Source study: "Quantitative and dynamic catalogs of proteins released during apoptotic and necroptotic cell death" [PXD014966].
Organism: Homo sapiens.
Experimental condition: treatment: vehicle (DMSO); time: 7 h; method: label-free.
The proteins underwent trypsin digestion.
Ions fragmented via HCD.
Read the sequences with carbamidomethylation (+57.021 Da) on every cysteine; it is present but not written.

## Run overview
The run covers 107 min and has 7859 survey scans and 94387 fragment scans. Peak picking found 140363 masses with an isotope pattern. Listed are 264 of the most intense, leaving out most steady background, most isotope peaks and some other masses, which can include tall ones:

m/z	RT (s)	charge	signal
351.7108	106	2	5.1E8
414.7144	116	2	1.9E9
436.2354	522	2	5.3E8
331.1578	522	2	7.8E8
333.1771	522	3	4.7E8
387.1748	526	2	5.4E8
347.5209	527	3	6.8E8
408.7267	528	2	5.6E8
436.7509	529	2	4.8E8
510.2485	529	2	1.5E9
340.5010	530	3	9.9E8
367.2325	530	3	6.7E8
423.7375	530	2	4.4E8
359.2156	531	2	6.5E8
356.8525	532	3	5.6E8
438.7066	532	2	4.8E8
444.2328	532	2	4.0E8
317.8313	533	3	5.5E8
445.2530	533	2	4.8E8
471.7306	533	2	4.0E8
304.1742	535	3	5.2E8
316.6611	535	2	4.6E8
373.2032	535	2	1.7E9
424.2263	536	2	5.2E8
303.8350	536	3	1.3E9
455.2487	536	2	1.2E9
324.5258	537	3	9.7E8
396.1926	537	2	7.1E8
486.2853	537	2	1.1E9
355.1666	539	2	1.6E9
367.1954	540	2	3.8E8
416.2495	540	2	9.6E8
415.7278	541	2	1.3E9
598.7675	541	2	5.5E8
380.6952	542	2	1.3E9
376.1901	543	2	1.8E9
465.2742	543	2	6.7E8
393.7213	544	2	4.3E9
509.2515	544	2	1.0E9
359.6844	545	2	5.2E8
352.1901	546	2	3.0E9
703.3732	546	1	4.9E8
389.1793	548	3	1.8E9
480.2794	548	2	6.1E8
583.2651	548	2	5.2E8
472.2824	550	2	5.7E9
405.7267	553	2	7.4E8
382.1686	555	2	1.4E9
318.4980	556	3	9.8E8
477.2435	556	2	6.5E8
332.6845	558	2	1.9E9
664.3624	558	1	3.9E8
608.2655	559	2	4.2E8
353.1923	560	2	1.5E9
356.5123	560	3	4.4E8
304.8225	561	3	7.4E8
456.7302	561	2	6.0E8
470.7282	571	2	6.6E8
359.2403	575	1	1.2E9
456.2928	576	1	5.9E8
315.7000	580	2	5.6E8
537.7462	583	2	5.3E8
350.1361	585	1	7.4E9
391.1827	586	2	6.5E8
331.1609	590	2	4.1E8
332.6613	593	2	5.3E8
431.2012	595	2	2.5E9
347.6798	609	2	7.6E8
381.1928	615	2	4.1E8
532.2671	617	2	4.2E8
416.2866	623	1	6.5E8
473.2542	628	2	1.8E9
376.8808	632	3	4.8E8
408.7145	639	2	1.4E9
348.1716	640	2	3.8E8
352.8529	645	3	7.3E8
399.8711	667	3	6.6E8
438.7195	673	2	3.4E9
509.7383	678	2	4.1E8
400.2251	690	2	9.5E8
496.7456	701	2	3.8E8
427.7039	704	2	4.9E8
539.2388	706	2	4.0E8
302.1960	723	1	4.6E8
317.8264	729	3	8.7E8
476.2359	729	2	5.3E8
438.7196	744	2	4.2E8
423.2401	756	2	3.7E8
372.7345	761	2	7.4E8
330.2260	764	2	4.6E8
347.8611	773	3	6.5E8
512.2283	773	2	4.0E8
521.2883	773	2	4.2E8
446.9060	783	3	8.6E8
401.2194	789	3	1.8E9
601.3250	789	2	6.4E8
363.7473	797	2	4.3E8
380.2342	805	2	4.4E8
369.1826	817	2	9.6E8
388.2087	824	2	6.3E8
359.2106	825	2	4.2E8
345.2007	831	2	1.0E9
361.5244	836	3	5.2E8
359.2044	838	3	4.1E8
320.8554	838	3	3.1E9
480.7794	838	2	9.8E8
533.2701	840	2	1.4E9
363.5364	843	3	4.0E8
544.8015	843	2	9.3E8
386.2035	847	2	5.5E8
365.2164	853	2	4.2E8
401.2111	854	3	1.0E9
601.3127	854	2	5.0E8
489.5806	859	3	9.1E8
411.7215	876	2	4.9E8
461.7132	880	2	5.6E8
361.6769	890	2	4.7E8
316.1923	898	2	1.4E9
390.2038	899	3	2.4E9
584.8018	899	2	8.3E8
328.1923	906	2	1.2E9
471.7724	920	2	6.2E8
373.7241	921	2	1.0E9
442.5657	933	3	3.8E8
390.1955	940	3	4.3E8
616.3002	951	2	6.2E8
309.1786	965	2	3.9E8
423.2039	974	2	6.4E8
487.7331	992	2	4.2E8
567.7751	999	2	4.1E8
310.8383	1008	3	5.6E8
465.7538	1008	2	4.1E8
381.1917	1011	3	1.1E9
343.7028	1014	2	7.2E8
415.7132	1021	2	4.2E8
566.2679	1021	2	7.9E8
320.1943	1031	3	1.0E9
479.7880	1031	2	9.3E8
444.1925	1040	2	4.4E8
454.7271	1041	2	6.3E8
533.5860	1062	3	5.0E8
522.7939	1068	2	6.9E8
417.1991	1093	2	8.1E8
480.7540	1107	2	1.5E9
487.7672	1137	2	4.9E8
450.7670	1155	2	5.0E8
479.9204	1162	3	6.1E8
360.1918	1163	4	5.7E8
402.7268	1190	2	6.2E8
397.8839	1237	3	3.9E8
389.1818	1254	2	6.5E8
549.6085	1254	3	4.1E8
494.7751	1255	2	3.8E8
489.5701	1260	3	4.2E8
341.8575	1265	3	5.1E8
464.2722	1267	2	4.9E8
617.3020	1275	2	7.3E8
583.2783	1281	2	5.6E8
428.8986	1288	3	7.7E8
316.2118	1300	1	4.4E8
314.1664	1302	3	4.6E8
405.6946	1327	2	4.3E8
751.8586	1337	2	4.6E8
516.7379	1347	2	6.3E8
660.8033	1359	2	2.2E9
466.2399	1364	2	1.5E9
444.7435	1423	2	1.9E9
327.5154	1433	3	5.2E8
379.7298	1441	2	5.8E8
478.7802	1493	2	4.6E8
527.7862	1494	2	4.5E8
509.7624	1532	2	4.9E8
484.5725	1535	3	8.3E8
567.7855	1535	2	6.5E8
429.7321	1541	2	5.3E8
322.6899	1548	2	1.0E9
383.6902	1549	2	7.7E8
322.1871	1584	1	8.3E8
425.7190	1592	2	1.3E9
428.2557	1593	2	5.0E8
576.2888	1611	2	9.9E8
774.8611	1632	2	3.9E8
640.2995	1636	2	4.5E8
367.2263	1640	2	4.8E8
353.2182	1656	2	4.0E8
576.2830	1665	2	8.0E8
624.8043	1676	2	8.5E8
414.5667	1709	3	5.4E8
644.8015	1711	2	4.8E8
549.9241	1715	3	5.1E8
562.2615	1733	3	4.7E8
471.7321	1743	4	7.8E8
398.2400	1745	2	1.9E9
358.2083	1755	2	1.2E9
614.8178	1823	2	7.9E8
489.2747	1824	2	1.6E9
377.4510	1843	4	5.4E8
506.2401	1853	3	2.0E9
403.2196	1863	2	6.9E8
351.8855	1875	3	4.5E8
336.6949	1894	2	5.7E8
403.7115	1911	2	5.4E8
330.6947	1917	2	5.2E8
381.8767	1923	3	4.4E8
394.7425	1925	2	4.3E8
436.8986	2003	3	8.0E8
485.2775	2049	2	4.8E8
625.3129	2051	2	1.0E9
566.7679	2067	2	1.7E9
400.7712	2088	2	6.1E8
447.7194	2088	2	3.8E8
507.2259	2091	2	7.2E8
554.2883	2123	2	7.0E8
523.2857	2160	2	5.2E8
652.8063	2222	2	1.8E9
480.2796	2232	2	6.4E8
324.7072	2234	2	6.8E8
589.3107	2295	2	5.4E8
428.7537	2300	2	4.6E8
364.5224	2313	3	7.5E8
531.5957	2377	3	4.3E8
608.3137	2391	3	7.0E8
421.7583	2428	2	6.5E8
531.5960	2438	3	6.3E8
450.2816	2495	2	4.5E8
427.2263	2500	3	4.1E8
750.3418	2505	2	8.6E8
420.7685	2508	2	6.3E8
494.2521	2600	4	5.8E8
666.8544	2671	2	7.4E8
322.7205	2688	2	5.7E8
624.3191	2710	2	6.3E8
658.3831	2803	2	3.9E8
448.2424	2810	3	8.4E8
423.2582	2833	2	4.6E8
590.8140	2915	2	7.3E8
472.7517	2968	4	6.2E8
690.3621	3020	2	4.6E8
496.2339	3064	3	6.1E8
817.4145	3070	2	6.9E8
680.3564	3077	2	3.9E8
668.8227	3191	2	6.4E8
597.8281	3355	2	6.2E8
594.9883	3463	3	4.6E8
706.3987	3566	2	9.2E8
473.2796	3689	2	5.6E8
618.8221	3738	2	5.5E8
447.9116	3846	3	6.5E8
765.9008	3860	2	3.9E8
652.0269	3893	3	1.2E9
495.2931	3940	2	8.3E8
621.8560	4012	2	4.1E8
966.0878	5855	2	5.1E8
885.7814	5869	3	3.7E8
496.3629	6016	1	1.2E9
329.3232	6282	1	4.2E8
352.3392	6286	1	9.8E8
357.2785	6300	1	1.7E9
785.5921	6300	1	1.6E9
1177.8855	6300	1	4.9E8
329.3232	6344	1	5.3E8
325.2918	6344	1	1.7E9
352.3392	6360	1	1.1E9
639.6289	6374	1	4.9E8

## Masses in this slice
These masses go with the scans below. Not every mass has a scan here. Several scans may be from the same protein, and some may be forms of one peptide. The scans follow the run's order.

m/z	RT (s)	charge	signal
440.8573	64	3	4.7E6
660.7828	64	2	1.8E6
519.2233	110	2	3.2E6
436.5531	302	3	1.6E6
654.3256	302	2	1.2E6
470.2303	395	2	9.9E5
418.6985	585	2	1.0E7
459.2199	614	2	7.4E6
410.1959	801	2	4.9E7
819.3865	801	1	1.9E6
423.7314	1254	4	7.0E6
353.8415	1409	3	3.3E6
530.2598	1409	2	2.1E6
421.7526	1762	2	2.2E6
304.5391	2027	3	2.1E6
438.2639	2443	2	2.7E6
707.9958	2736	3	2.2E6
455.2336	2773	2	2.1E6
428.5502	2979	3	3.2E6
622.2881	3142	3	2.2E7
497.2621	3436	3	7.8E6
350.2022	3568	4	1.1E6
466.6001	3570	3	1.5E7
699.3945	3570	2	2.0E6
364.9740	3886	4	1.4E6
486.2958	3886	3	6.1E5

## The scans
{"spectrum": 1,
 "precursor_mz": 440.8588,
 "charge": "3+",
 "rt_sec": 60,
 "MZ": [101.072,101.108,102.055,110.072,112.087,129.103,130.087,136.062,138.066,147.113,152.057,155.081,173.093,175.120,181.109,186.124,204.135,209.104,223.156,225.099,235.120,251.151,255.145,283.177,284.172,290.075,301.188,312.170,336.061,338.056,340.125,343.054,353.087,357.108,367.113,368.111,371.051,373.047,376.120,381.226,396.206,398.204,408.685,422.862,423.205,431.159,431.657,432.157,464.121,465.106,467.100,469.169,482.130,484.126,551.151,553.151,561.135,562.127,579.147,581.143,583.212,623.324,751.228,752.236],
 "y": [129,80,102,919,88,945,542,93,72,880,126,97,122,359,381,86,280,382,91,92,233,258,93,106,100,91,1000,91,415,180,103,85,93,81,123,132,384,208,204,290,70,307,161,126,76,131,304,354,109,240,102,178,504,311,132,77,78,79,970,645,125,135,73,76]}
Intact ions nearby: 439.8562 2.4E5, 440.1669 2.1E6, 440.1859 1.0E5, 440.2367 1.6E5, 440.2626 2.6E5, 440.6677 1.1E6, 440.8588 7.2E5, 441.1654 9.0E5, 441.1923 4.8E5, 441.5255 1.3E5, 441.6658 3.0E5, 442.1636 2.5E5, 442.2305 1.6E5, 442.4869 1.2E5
Top candidate: HSDENDGGQPHK
ID confidence: 0.99
Competing matches: none
Source protein: Nuclear cap-binding protein subunit 1 (NCBP1, Q09161)
Peak labels:
- 101.072: Q immonium
- 101.108: K immonium
- 102.055: E immonium
- 110.072: H immonium
- 129.103: y1-H2O
- 130.087: y1-NH3
- 147.113: y1
- 225.099: b2
- 255.145: y4++
- 284.172: y2
- 312.170: y6++
- 340.125: b3
- 381.226: y3
- 469.169: b4
- 583.212: b5
- 623.324: y6

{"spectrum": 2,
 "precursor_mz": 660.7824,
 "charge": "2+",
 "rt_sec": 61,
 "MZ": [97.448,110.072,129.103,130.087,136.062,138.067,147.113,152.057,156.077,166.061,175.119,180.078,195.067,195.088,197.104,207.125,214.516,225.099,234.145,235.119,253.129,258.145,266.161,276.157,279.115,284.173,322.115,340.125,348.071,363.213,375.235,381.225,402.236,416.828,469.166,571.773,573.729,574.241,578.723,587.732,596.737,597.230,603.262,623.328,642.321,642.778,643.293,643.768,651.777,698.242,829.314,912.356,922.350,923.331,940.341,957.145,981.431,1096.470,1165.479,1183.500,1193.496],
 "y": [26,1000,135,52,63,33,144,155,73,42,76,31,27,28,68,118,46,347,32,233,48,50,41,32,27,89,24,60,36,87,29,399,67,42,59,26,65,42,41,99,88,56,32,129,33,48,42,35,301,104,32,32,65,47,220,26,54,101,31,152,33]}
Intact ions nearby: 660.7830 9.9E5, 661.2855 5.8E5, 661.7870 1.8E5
Same neutral mass as scan 1, in a different charge state and at about the same time. Recurring here: that scan's b2, b3, b4, y1, y2, y3 and y6.
Top candidate: HSDENDGGQPHK
ID confidence: 0.99
Competing matches: none
Source protein: Nuclear cap-binding protein subunit 1 (NCBP1, Q09161)
Peak labels:
- 110.072: H immonium
- 129.103: y1-H2O
- 130.087: y1-NH3
- 147.113: y1
- 197.104: a2
- 207.125: internal PH-CO
- 225.099: b2
- 235.119: internal PH
- 266.161: y2-H2O
- 284.173: y2
- 322.115: b3-H2O
- 340.125: b3
- 363.213: y3-H2O
- 381.225: y3
- 469.166: b4
- 578.723: b11-H2O++
- 587.732: b11++
- 623.328: y6
- 651.777: precursor-H2O++
- 698.242: b6
- 940.341: b9
- 1096.470: y10
- 1183.500: y11

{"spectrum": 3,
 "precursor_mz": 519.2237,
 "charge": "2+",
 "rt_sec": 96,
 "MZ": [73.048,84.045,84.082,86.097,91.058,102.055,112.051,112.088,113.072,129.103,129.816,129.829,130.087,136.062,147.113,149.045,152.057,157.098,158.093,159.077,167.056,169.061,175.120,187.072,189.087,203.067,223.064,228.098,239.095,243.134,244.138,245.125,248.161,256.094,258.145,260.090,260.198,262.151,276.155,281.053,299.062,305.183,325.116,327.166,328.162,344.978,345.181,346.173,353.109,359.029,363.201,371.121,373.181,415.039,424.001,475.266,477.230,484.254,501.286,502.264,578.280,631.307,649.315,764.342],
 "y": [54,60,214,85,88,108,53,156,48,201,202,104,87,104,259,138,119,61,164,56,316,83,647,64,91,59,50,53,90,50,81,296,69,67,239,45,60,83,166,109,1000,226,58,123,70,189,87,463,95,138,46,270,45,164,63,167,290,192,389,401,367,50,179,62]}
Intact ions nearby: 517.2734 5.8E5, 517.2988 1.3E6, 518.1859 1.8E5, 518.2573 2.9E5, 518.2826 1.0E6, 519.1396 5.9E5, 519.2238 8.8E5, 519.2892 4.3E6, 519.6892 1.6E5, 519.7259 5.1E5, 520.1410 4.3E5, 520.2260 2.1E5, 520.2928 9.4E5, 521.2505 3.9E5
Top candidate: EGSDATGDGTK
ID confidence: 0.99
Competing matches: none
Source protein: Asparagine--tRNA ligase, cytoplasmic (NARS1, O43776)
Peak labels:
- 84.045: E-H2O immonium
- 84.082: K-NH3 immonium
- 102.055: a1
- 129.103: y1-H2O
- 130.087: y1-NH3
- 147.113: y1
- 159.077: a2
- 169.061: b2-H2O
- 187.072: b2
- 248.161: y2
- 256.094: b3-H2O
- 260.090: internal GSD
- 305.183: y3
- 371.121: b4-H2O
- 477.230: y5
- 578.280: y6
- 631.307: y7-H2O
- 649.315: y7
- 764.342: y8

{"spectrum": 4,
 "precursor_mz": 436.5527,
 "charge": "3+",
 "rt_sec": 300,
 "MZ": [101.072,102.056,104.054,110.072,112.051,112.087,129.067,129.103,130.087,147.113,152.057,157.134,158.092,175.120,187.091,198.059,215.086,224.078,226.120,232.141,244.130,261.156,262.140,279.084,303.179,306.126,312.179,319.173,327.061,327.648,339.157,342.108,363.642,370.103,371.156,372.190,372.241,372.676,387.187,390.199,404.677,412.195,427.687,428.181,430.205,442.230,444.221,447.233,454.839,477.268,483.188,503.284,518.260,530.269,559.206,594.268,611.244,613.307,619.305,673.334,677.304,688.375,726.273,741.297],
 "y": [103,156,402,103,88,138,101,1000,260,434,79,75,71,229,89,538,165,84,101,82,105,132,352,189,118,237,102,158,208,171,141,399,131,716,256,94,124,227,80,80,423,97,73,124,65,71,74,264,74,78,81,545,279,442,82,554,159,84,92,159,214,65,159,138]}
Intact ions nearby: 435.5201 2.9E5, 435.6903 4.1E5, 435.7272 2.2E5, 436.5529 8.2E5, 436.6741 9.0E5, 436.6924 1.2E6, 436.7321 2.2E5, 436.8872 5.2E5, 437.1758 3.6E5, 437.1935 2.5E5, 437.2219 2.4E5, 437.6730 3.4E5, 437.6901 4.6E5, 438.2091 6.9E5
Top candidate: KTETQTTGAENK
ID confidence: 0.90
Competing matches: none
Source protein: Kanadaptin (SLC4A1AP, Q9BWU0)
Peak labels:
- 101.072: Q immonium
- 102.056: E immonium
- 129.103: y1-H2O
- 130.087: y1-NH3
- 147.113: y1
- 187.091: y3-NH3++
- 244.130: y2-NH3
- 261.156: y2
- 372.190: y3-H2O
- 387.187: b7-NH3++
- 390.199: y3
- 442.230: b4-H2O
- 518.260: y5
- 619.305: y6

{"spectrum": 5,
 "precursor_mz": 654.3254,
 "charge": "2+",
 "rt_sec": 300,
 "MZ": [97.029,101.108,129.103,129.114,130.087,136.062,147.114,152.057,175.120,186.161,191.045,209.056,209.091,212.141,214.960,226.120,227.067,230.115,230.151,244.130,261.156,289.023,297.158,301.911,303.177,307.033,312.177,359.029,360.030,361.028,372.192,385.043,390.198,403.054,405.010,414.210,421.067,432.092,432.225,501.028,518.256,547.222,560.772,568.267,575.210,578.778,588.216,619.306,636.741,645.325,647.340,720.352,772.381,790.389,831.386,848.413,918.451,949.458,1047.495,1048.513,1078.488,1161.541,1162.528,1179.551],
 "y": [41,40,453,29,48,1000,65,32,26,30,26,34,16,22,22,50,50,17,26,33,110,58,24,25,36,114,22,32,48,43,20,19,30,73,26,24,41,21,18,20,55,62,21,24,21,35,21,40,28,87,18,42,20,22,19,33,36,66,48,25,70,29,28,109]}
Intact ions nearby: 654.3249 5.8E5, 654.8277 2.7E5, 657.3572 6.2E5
The same neutral mass as scan 4, in a different charge state and at about the same time. The peaks in common include scan 4's y1, y2, y3, y5 and y6.
Top candidate: KTETQTTGAENK
ID confidence: 0.99
Competing matches: none
Source protein: Kanadaptin (SLC4A1AP, Q9BWU0)
Peak labels:
- 101.108: a1
- 129.103: y1-H2O
- 130.087: y1-NH3
- 147.114: y1
- 212.141: b2-H2O
- 230.115: internal TGA
- 230.151: b2
- 244.130: y2-NH3
- 261.156: y2
- 372.192: y3-H2O
- 390.198: y3
- 518.256: y5
- 619.306: y6
- 645.325: precursor-H2O++
- 720.352: y7
- 772.381: b7-H2O
- 790.389: b7
- 831.386: y8-NH3
- 848.413: y8
- 918.451: b9
- 949.458: y9
- 1047.495: b10
- 1078.488: y10
- 1161.541: b11
- 1162.528: y11-NH3
- 1179.551: y11

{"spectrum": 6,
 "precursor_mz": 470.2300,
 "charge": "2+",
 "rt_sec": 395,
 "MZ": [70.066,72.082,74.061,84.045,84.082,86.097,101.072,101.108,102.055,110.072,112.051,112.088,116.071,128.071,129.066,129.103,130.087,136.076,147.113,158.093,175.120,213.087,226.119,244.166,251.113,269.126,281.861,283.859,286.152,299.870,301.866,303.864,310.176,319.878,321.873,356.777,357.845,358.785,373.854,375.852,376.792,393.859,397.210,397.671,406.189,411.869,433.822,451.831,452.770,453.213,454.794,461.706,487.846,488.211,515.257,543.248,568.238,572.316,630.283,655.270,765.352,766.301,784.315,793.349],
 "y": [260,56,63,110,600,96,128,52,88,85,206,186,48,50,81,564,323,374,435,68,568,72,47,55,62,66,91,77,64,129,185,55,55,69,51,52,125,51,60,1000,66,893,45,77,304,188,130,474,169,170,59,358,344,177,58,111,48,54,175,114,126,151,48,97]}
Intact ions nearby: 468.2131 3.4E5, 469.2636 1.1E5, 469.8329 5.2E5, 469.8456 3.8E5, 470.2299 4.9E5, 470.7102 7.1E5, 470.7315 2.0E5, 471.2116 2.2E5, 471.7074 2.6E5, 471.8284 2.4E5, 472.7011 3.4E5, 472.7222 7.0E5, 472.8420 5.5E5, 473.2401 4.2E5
Top candidate: REQESYK
ID confidence: 0.90
Competing matches: none
Source protein: Golgin subfamily A member 5 (GOLGA5, Q8TBA6)
Peak labels:
- 84.045: E-H2O immonium
- 84.082: K-NH3 immonium
- 101.072: Q immonium
- 101.108: K immonium
- 102.055: E immonium
- 112.088: R-NH3 immonium
- 129.103: y1-H2O
- 130.087: y1-NH3
- 136.076: Y immonium
- 147.113: y1
- 269.126: b2-NH3
- 286.152: b2
- 310.176: y2
- 397.210: y3
- 515.257: a4
- 543.248: b4
- 630.283: b5
- 765.352: y6-H2O
- 793.349: b6
Apparently also in the isolation window: ERSDYDR [z=2] - y1 175.120, y3 453.213, b4 488.211, y4 568.238, y5 655.270, b6 766.301

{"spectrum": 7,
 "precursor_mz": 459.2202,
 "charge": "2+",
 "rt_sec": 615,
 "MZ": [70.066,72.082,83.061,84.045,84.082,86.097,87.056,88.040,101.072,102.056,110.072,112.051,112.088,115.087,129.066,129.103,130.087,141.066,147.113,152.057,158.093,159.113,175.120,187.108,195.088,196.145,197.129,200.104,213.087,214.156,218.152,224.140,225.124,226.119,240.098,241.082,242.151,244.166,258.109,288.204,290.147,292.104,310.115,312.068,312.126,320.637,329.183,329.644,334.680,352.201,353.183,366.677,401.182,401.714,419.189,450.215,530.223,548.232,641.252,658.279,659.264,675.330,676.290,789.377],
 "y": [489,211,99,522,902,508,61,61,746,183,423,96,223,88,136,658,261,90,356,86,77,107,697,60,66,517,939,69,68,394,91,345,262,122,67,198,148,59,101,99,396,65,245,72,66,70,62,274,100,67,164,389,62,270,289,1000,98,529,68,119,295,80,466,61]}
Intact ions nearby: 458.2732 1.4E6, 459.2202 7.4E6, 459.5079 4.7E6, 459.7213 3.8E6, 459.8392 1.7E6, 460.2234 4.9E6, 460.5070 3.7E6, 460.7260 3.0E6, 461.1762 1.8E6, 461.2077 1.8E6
Top candidate: QLQEEDR
ID confidence: 0.99
Competing matches: none
Source protein: Calcium uniporter protein, mitochondrial (MCU, Q8NE86)
Peak labels:
- 84.045: E-H2O immonium
- 86.097: L/I immonium
- 88.040: D immonium
- 101.072: a1
- 102.056: E immonium
- 112.088: R-NH3 immonium
- 158.093: y1-NH3
- 175.120: y1
- 214.156: a2
- 224.140: b2-H2O
- 225.124: b2-NH3
- 240.098: internal QE-H2O
- 242.151: b2
- 258.109: internal QE
- 290.147: y2
- 329.644: y5-H2O++
- 352.201: b3-H2O
- 353.183: b3-NH3
- 401.182: y3-H2O
- 419.189: y3
- 450.215: precursor-H2O++
- 530.223: y4-H2O
- 548.232: y4
- 658.279: y5-H2O
- 659.264: y5-NH3
- 676.290: y5
- 789.377: y6

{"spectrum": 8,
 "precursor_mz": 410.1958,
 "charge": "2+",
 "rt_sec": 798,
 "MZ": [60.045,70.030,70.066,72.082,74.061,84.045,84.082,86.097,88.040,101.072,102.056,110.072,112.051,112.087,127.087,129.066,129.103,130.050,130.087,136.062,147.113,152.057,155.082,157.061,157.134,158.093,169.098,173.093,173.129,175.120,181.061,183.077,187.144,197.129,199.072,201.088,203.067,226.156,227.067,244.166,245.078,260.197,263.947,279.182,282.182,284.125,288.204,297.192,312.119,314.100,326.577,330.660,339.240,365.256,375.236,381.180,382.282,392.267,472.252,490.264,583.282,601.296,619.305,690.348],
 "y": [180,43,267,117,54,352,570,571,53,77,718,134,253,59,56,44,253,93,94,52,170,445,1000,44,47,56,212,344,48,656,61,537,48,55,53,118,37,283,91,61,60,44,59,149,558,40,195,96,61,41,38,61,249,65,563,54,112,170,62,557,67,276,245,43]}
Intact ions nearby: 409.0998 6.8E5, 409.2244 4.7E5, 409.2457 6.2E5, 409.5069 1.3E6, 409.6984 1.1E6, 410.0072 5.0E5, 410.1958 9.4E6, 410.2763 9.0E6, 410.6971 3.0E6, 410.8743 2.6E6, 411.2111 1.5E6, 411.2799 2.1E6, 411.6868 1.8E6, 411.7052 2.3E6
Top candidate: EAEDSLR
ID confidence: 0.99
Competing matches: none
Source protein: Asparagine--tRNA ligase, cytoplasmic (NARS1, O43776)
Peak labels:
- 60.045: S immonium
- 84.045: E-H2O immonium
- 86.097: L/I immonium
- 88.040: D immonium
- 102.056: a1
- 112.087: R-NH3 immonium
- 158.093: y1-NH3
- 173.093: a2
- 175.120: y1
- 183.077: b2-H2O
- 201.088: b2
- 203.067: internal DS
- 227.067: internal ED-H2O
- 245.078: internal ED
- 288.204: y2
- 312.119: b3-H2O
- 375.236: y3
- 472.252: y4-H2O
- 490.264: y4
- 601.296: y5-H2O
- 619.305: y5
- 690.348: y6

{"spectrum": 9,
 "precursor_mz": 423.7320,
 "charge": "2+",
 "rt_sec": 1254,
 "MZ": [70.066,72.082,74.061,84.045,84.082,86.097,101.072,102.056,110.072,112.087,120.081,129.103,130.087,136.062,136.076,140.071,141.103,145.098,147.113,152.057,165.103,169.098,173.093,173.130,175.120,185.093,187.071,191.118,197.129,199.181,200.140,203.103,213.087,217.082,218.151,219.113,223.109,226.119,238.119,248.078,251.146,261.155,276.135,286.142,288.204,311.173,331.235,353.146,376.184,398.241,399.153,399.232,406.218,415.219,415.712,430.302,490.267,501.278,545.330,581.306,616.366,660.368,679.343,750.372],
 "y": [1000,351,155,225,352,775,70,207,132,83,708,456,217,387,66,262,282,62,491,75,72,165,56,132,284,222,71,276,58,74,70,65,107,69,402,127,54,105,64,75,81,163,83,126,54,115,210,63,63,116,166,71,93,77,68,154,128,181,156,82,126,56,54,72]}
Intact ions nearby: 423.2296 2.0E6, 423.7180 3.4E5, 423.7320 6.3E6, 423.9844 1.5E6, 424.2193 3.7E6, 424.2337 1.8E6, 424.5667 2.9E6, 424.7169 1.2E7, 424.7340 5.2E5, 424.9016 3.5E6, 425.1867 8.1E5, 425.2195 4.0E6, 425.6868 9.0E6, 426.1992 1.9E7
Top candidate: ETADVIAK
ID confidence: 0.98
Competing matches: none
Source protein: Trafficking protein particle complex subunit 3 (TRAPPC3, O43617)
Peak labels:
- 72.082: V immonium
- 74.061: T immonium
- 84.045: E-H2O immonium
- 84.082: K-NH3 immonium
- 86.097: L/I immonium
- 102.056: a1
- 129.103: y1-H2O
- 130.087: y1-NH3
- 147.113: y1
- 200.140: y2-H2O
- 203.103: a2
- 213.087: b2-H2O
- 218.151: y2
- 286.142: internal ADV
- 331.235: y3
- 399.153: b4-H2O
- 415.219: precursor-NH3++
- 430.302: y4
- 545.330: y5
- 616.366: y6

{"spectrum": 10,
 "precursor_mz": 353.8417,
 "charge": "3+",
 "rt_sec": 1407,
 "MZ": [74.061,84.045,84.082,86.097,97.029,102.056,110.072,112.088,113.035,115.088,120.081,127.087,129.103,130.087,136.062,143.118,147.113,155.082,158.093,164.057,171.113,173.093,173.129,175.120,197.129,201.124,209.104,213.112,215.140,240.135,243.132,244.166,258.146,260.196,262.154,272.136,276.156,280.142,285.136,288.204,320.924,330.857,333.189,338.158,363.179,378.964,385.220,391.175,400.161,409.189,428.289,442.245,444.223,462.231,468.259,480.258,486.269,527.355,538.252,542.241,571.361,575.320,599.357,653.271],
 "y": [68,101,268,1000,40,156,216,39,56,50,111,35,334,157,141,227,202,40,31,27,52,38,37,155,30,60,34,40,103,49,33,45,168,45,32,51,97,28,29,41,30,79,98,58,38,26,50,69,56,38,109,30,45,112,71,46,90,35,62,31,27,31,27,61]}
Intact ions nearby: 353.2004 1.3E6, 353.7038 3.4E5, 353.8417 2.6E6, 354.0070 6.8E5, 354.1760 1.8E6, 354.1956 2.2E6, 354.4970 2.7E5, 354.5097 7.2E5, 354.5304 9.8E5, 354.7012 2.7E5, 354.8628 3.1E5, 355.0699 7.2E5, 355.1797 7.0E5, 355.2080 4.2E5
Top candidate: LEAAHFDEK
ID confidence: 0.99
Competing matches: none
Source protein: Probable ATP-dependent RNA helicase DDX49 (DDX49, Q9Y6V7)
Peak labels:
- 74.061: y1++
- 84.045: E-H2O immonium
- 84.082: K-NH3 immonium
- 86.097: L/I immonium
- 102.056: E immonium
- 110.072: H immonium
- 120.081: F immonium
- 129.103: y1-H2O
- 130.087: y1-NH3
- 147.113: y1
- 209.104: internal AH
- 215.140: a2
- 243.132: b2
- 258.146: y2-H2O
- 276.156: y2
- 280.142: internal AAH
- 285.136: internal HF
- 338.158: y5++
- 391.175: y3
- 400.161: internal HFD
- 409.189: y7++
- 538.252: y4

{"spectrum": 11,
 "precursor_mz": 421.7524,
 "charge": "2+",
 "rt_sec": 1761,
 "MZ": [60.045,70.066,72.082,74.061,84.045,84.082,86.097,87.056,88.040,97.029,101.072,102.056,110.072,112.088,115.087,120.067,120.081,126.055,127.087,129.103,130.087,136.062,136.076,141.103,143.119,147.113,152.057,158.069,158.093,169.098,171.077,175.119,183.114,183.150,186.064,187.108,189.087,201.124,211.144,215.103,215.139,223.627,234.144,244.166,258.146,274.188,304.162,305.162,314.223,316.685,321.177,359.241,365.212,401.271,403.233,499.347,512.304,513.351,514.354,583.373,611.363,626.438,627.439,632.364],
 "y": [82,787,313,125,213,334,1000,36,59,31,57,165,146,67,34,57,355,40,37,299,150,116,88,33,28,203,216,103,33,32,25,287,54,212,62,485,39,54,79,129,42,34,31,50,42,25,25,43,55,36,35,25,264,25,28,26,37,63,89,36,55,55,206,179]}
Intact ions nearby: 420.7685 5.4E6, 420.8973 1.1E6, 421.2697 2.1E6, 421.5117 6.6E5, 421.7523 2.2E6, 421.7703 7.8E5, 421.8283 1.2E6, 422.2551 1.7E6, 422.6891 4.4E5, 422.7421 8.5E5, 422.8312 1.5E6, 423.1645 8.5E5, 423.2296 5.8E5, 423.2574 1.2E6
Top candidate: LPPTLSSK
ID confidence: 0.98
Competing matches: none
Source protein: Kanadaptin (SLC4A1AP, Q9BWU0)
Peak labels:
- 60.045: S immonium
- 70.066: P immonium
- 74.061: T immonium
- 84.082: K-NH3 immonium
- 86.097: L/I immonium
- 129.103: y1-H2O
- 130.087: y1-NH3
- 147.113: y1
- 183.150: a2
- 211.144: b2
- 234.144: y2
- 316.685: y6++
- 321.177: y3
- 365.212: y7++
- 632.364: y6

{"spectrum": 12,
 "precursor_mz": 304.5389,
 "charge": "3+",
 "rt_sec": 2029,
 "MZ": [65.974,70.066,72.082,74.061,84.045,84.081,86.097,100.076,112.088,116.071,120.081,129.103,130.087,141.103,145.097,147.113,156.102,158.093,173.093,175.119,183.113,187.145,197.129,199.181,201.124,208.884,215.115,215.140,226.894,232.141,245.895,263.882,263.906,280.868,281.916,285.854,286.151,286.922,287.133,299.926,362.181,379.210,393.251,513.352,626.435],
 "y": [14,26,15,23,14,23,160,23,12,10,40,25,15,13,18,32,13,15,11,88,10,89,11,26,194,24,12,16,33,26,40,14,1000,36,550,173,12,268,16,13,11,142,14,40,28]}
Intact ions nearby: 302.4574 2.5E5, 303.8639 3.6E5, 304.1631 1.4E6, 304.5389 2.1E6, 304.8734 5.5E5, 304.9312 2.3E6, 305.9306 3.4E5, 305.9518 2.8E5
Top candidate: ATLIIRPK
ID confidence: 0.90
Competing matches: none
Source protein: Histone lysine demethylase PHF8 (PHF8, Q9UPP1)
Peak labels:
- 70.066: P immonium
- 74.061: y1++
- 84.081: K-NH3 immonium
- 86.097: L/I immonium
- 112.088: R-NH3 immonium
- 129.103: y1-H2O
- 130.087: y1-NH3
- 145.097: a2
- 147.113: y1
- 173.093: b2
- 513.352: y4
- 626.435: y5

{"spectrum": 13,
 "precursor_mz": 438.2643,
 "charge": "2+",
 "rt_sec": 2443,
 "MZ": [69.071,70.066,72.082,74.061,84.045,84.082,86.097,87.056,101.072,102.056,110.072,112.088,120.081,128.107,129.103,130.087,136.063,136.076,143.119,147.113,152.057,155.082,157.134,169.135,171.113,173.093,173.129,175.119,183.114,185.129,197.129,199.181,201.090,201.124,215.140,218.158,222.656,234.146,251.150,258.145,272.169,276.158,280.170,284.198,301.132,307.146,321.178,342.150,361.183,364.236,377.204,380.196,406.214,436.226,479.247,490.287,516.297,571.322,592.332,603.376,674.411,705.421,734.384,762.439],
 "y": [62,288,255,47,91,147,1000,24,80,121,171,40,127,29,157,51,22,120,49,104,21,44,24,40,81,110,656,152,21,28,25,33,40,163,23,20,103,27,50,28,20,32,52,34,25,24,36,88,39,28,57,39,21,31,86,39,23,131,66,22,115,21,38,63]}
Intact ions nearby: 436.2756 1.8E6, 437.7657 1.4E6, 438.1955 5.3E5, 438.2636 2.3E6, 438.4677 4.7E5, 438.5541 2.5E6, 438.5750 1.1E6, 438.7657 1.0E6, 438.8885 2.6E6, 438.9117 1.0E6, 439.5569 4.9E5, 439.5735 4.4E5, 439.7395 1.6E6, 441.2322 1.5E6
Top candidate: IGLLSASSK
ID confidence: 0.99
Competing matches: none
Source protein: N-acetyltransferase ESCO2 (ESCO2, Q56NI9)
Peak labels:
- 84.082: K-NH3 immonium
- 86.097: L/I immonium
- 129.103: y1-H2O
- 130.087: y1-NH3
- 143.119: a2
- 147.113: y1
- 171.113: b2
- 234.146: y2
- 284.198: b3
- 321.178: y3
- 479.247: y5
- 592.332: y6
- 705.421: y7
- 762.439: y8

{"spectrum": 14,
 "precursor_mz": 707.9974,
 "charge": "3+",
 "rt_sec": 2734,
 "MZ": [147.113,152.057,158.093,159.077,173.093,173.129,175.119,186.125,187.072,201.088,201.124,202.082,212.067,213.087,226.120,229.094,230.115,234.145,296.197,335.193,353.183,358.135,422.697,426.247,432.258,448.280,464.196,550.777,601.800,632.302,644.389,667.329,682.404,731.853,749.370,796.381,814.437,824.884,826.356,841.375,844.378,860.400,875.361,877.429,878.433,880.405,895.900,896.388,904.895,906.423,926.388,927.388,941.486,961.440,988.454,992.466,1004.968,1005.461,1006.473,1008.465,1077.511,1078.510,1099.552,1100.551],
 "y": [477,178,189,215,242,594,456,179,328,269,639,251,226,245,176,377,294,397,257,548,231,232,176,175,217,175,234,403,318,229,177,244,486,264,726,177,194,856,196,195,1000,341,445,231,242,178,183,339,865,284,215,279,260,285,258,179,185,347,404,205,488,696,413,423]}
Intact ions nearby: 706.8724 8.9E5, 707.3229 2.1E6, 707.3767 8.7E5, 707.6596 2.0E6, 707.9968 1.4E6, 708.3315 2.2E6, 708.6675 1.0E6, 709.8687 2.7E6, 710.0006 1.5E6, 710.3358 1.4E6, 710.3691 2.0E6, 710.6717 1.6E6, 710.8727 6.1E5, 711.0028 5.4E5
Top candidate: LSLCGEESFGTGSDHIREK
ID confidence: 0.99
Competing matches: none
Source protein: Phosphoglucomutase-1 (PGM1, P36871)
Peak labels:
- 147.113: y1
- 173.129: a2
- 201.124: b2
- 296.197: b3-H2O
- 432.258: y3
- 667.329: y12++
- 682.404: y5
- 731.853: y13++
- 796.381: y14++
- 824.884: y15++
- 895.900: y16-H2O++
- 896.388: y16-NH3++
- 904.895: y16++
- 941.486: y8
- 961.440: y17++
- 988.454: b18++
- 1004.968: y18++
- 1099.552: y10
- 1100.551: y10 iso1
Apparently also in the isolation window: NNEESPTATVAEQGEDITSK [z=3] - b2 229.094, y2 234.145, y3 335.193, b3 358.135, y4 448.280, y7 749.370, y8 877.429, y9 1006.473, y10 1077.511

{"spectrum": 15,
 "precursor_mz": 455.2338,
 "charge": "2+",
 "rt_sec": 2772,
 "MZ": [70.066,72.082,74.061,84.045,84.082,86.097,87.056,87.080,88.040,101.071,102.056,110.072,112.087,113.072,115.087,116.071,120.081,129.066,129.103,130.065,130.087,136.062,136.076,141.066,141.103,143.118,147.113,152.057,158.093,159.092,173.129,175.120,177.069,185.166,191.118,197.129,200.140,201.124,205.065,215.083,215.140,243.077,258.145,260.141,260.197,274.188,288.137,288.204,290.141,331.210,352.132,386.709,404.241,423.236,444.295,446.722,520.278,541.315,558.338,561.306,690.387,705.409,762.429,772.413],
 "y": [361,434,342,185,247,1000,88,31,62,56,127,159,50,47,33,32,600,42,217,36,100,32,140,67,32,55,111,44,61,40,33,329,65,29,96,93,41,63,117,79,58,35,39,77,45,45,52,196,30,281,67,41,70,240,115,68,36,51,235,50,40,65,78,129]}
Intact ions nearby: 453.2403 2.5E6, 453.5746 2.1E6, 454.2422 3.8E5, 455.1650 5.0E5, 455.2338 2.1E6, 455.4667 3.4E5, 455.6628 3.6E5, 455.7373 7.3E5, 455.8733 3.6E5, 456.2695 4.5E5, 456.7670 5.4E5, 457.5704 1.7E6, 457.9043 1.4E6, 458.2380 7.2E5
Top candidate: M[+15.9949]GFNIGVR
ID confidence: 0.99
Competing matches: none
Source protein: Trafficking protein particle complex subunit 3 (TRAPPC3, O43617)
Peak labels:
- 72.082: V immonium
- 86.097: L/I immonium
- 87.056: N immonium
- 112.087: R-NH3 immonium
- 120.081: F immonium
- 141.066: b2-CH4SO
- 158.093: y1-NH3
- 175.120: y1
- 177.069: a2
- 205.065: b2
- 274.188: y2
- 288.137: b3-CH4SO
- 331.210: y3
- 352.132: b3
- 423.236: precursor-CH4SO++
- 444.295: y4
- 446.722: precursor-NH3++
- 541.315: y5-NH3
- 558.338: y5
- 705.409: y6
- 762.429: y7

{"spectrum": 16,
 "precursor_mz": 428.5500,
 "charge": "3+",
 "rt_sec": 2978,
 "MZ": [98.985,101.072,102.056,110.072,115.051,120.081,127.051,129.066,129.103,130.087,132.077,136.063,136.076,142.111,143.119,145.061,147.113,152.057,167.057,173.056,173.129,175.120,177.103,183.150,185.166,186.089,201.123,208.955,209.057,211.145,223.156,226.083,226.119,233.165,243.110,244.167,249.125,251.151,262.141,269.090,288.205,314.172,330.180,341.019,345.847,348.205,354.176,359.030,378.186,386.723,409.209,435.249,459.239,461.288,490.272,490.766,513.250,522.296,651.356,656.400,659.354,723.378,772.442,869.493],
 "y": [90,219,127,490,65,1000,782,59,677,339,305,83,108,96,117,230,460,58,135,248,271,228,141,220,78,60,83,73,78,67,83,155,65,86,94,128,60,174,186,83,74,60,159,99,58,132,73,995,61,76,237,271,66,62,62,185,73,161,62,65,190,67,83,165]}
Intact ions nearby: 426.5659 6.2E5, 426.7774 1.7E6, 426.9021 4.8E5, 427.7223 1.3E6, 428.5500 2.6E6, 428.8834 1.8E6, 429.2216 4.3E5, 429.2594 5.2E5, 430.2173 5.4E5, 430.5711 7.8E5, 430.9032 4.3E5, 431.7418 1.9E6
Top candidate: GDNQPLHIFDK
ID confidence: 0.99
Competing matches: none
Source protein: Peptidylprolyl isomerase domain and WD repeat-containing protein 1 (PPWD1, Q96BP3)
Peak labels:
- 101.072: Q immonium
- 110.072: H immonium
- 120.081: F immonium
- 129.103: y1-H2O
- 130.087: y1-NH3
- 145.061: a2
- 147.113: y1
- 173.056: b2
- 262.141: y2
- 269.090: b3-H2O
- 330.180: y5++
- 348.205: internal PLH
- 386.723: y6++
- 409.209: y3
- 435.249: y7++
- 461.288: internal PLHI
- 490.272: y8-H2O++
- 490.766: y8-NH3++
- 513.250: internal HIFD
- 522.296: y4
- 659.354: y5
- 772.442: y6
- 869.493: y7

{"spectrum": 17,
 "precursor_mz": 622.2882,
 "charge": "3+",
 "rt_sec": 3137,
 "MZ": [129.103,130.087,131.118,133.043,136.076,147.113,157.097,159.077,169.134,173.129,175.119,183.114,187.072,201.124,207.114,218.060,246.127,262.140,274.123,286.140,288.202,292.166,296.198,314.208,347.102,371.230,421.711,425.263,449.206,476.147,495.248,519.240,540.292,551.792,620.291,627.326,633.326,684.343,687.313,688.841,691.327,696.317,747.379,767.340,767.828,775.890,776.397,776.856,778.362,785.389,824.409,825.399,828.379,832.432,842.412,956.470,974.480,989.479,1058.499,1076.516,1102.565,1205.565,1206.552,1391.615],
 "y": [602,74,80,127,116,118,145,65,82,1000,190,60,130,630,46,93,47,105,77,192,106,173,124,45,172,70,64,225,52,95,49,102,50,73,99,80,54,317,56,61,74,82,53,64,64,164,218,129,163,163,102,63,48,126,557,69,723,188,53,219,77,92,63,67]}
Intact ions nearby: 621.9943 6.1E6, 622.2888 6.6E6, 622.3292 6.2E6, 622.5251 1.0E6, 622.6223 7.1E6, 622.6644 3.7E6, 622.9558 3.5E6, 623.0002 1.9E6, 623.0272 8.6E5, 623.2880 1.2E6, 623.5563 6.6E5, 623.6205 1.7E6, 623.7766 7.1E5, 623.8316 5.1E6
Relative to scan 14, this peptide measures about 257.13 Da lighter. Shared peaks include scan 14's b2. Shifted by that mass, divided by the ion's charge: scan 14's y8 to 684.343 (y6 here), y10 to 842.412 (y8 here), y15++ to 696.317 (y13++ here).
Top candidate: LSLCGEESFGTGSDHIR
ID confidence: 0.99
Competing matches: none
Source protein: Phosphoglucomutase-1 (PGM1, P36871)
Peak labels:
- 133.043: C(cam) immonium
- 159.077: internal GT
- 173.129: a2
- 175.119: y1
- 183.114: b2-H2O
- 187.072: internal GE
- 201.124: b2
- 218.060: internal CG
- 246.127: internal LC-CO
- 262.140: y4-NH3++
- 274.123: internal LC
- 288.202: y2
- 296.198: b3-H2O
- 314.208: b3
- 347.102: internal CGE
- 421.711: y8++
- 425.263: y3
- 476.147: internal CGEE
- 495.248: y9++
- 540.292: y4
- 627.326: y5
- 684.343: y6
- 687.313: y13-H2O++
- 696.317: y13++
- 767.828: y14-NH3++
- 785.389: y7
- 824.409: y8-H2O
- 825.399: y8-NH3
- 842.412: y8
- 989.479: y9
- 1058.499: y10-H2O
- 1076.516: y10
- 1205.565: y11
- 1391.615: y13
Apparently also in the isolation window: SLIGVEYKPVSATGAEDK [z=3] - y1 147.113, b4 371.230, y5 519.240, y6 620.291, y7 691.327, y8 778.362, y10 974.480

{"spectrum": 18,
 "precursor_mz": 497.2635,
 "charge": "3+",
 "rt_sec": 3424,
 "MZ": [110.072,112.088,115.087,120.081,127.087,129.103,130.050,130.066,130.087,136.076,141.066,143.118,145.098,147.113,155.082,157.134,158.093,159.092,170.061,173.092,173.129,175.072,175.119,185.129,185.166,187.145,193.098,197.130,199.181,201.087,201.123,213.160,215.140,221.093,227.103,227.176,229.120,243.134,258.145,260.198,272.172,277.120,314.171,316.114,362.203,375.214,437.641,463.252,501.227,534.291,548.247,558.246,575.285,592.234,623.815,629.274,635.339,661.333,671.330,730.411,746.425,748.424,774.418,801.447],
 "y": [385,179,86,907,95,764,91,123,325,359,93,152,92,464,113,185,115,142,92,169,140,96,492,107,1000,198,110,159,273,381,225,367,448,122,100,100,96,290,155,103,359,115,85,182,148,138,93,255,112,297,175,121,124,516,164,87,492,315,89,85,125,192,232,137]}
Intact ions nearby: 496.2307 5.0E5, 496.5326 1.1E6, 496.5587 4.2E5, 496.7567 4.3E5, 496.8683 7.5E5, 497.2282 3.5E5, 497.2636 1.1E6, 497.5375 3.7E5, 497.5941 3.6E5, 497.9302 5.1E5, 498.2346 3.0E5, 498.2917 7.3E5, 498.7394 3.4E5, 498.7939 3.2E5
Top candidate: LEAEDIALTATSQK
ID confidence: 0.99
Competing matches: none
Source protein: Gamma-parvin (PARVG, Q9HBI0)
Peak labels:
- 129.103: y1-H2O
- 130.087: y1-NH3
- 147.113: y1
- 173.092: y3-NH3++
- 215.140: a2
- 243.134: b2
- 258.145: y2-NH3
- 314.171: b3
- 316.114: internal AED
- 362.203: y3
- 463.252: y4
- 534.291: y5
- 558.246: b5
- 635.339: y6
- 671.330: b6
- 730.411: y7-H2O
- 748.424: y7
- 801.447: y8-H2O

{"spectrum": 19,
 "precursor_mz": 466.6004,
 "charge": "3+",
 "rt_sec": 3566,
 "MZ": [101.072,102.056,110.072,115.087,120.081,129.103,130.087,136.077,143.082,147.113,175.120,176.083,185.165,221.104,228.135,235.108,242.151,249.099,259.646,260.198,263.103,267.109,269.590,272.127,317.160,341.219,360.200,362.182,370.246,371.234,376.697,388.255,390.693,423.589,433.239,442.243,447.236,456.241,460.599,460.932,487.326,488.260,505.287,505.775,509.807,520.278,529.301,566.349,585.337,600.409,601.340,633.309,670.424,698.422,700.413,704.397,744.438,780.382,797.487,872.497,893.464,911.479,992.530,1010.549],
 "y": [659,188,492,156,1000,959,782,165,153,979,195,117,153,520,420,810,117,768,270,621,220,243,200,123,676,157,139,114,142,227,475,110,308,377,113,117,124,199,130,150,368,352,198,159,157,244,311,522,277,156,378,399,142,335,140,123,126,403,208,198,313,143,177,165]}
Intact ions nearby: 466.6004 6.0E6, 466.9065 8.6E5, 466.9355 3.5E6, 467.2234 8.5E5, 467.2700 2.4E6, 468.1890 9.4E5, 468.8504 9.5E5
Top candidate: EHLRDFLVQIK
ID confidence: 0.99
Competing matches: none
Source protein: Exportin-1 (XPO1, O14980)
Peak labels:
- 101.072: Q immonium
- 102.056: a1
- 110.072: H immonium
- 120.081: F immonium
- 129.103: y1-H2O
- 130.087: y1-NH3
- 147.113: y1
- 228.135: internal VQ
- 235.108: internal DF-CO
- 242.151: internal QI
- 249.099: b2-H2O
- 259.646: b4-H2O++
- 260.198: y2
- 263.103: internal DF
- 267.109: b2
- 317.160: b5-H2O++
- 341.219: internal LVQ
- 362.182: b3-H2O
- 370.246: y3-H2O
- 388.255: y3
- 390.693: b6-H2O++
- 423.589: y10+++
- 447.236: b7-H2O++
- 456.241: b7++
- 460.599: precursor-H2O+++
- 460.932: precursor-NH3+++
- 487.326: y4
- 505.775: b8++
- 509.807: y8++
- 566.349: y9++
- 600.409: y5
- 633.309: b5-H2O
- 780.382: b6-H2O
- 893.464: b7-H2O
- 911.479: b7
- 992.530: b8-H2O
- 1010.549: b8

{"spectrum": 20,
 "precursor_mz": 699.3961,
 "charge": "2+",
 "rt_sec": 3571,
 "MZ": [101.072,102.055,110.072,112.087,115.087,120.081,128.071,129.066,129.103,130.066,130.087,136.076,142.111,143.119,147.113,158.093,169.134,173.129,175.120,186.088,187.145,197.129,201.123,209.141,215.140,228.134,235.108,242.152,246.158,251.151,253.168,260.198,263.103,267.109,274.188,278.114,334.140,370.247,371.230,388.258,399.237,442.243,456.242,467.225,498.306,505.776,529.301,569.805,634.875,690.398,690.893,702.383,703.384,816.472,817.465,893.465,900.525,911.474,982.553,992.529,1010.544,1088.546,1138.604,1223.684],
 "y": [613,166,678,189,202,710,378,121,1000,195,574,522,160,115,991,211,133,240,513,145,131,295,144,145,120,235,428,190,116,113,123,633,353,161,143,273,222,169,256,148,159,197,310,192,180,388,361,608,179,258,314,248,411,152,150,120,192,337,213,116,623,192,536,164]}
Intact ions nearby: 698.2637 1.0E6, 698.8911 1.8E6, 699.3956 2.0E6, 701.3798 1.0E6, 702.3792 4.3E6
The same neutral mass as scan 19, in a different charge state and at about the same time. Shared peaks include scan 19's b2, b7, b7++, b8, b8++, y1, y2 and y3.
Top candidate: EHLRDFLVQIK
ID confidence: 0.99
Competing matches: none
Source protein: Exportin-1 (XPO1, O14980)
Peak labels:
- 101.072: Q immonium
- 102.055: a1
- 110.072: H immonium
- 112.087: R-NH3 immonium
- 120.081: F immonium
- 129.103: y1-H2O
- 130.087: y1-NH3
- 147.113: y1
- 228.134: internal VQ
- 235.108: internal DF-CO
- 242.152: internal QI
- 251.151: internal HL
- 260.198: y2
- 263.103: internal DF
- 267.109: b2
- 370.247: y3-H2O
- 371.230: y3-NH3
- 388.258: y3
- 456.242: b7++
- 505.776: b8++
- 569.805: b9++
- 634.875: y10++
- 690.398: precursor-H2O++
- 690.893: precursor-NH3++
- 893.465: b7-H2O
- 911.474: b7
- 982.553: a8
- 992.529: b8-H2O
- 1010.544: b8
- 1138.604: b9

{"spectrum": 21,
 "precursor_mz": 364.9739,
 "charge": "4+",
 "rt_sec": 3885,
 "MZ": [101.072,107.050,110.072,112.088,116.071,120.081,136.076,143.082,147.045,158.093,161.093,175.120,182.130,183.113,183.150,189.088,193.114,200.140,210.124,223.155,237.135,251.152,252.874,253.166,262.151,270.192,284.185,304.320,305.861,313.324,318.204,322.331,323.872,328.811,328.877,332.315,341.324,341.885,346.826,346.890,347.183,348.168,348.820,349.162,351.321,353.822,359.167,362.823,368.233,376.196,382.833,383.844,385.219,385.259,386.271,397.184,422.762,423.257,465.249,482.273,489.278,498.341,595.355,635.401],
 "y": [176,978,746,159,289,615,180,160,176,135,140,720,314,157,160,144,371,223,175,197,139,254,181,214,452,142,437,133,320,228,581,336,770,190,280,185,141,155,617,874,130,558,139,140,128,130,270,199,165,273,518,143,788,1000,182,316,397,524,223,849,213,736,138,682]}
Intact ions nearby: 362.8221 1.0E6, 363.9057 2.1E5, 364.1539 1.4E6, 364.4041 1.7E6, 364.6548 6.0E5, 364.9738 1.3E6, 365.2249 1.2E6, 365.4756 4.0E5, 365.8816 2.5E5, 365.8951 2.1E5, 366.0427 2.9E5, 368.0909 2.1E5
Top candidate: LRDPLQVHLPLR
ID confidence: 0.99
Competing matches: none
Source protein: Calcium uniporter protein, mitochondrial (MCU, Q8NE86)
Peak labels:
- 101.072: Q immonium
- 110.072: H immonium
- 112.088: R-NH3 immonium
- 158.093: y1-NH3
- 175.120: y1
- 193.114: b3++
- 253.166: b2-NH3
- 270.192: b2
- 318.204: y5++
- 368.233: y3-NH3
- 385.219: b3
- 385.259: y3
- 423.257: y7-NH3++
- 465.249: b4-NH3
- 482.273: b4
- 498.341: y4
- 595.355: b5
- 635.401: y5

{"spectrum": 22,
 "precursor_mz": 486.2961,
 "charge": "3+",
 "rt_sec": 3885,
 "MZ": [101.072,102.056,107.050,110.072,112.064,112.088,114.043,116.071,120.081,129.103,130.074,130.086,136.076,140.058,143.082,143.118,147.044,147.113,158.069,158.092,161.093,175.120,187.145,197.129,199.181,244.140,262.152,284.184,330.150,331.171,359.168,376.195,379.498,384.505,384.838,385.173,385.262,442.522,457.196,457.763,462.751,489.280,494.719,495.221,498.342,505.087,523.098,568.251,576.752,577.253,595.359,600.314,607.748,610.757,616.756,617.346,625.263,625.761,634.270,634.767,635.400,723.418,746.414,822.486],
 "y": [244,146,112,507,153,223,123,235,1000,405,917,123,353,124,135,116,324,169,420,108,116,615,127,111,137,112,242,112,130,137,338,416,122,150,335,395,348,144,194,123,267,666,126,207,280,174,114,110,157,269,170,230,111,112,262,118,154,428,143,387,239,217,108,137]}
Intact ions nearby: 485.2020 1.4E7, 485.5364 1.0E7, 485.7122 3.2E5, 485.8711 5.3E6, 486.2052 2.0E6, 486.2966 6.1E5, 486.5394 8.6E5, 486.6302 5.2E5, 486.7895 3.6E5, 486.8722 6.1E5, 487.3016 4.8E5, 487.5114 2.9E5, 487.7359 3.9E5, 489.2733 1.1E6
The same neutral mass as scan 21, at another charge and at about the same time. Recurring here: that scan's b5, y1, y3, y4 and y5.
Top candidate: LRDPLQVHLPLR
ID confidence: 0.99
Competing matches: none
Source protein: Calcium uniporter protein, mitochondrial (MCU, Q8NE86)
Peak labels:
- 101.072: Q immonium
- 110.072: H immonium
- 112.088: R-NH3 immonium
- 158.092: y1-NH3
- 175.120: y1
- 385.262: y3
- 498.342: y4
- 595.359: b5
- 635.400: y5
- 723.418: b6
- 822.486: b7

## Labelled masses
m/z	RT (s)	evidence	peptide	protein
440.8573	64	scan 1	HSDENDGGQPHK	NCBP1
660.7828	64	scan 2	HSDENDGGQPHK	NCBP1
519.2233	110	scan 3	EGSDATGDGTK	NARS1
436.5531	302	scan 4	KTETQTTGAENK	SLC4A1AP
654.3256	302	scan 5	KTETQTTGAENK	SLC4A1AP
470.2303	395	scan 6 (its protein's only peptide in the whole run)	REQESYK	GOLGA5 (rests on one peptide)
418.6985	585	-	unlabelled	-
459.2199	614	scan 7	QLQEEDR	MCU
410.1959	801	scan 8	EAEDSLR	NARS1
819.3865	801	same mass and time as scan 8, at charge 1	EAEDSLR	NARS1
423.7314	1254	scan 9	ETADVIAK	TRAPPC3
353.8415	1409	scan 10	LEAAHFDEK	DDX49
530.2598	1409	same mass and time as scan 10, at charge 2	LEAAHFDEK	DDX49
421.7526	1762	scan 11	LPPTLSSK	SLC4A1AP
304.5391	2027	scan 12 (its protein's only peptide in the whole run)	ATLIIRPK	PHF8 (rests on one peptide)
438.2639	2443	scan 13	IGLLSASSK	ESCO2
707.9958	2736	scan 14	LSLCGEESFGTGSDHIREK	PGM1
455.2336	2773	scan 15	M[+15.9949]GFNIGVR	TRAPPC3
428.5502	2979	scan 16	GDNQPLHIFDK	PPWD1
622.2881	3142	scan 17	LSLCGEESFGTGSDHIR	PGM1
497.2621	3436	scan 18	LEAEDIALTATSQK	PARVG
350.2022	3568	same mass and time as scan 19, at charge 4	EHLRDFLVQIK	XPO1
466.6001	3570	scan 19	EHLRDFLVQIK	XPO1
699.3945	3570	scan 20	EHLRDFLVQIK	XPO1
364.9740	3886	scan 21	LRDPLQVHLPLR	MCU
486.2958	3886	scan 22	LRDPLQVHLPLR	MCU

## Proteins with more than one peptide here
- Scans 3 and 8: 2 peptides of Asparagine--tRNA ligase, cytoplasmic (NARS1, O43776). These scans cover residues 12-22 and 84-90 of its 548 residues.
- Scans 4, 5 and 11: 2 peptides of Kanadaptin (SLC4A1AP, Q9BWU0). These scans cover residues 534-545 and 704-711 of its 742 residues.
- Scans 7, 21 and 22: 2 peptides of Calcium uniporter protein, mitochondrial (MCU, Q8NE86). These scans cover residues 114-120 and 334-345 of its 351 residues.
- Scans 9 and 15: 2 peptides of Trafficking protein particle complex subunit 3 (TRAPPC3, O43617). These scans cover residues 47-54 and 73-80 of its 180 residues.
- Scans 14 and 17: 2 peptides of Phosphoglucomutase-1 (PGM1, P36871). These scans cover residues 371-389 of its 562 residues.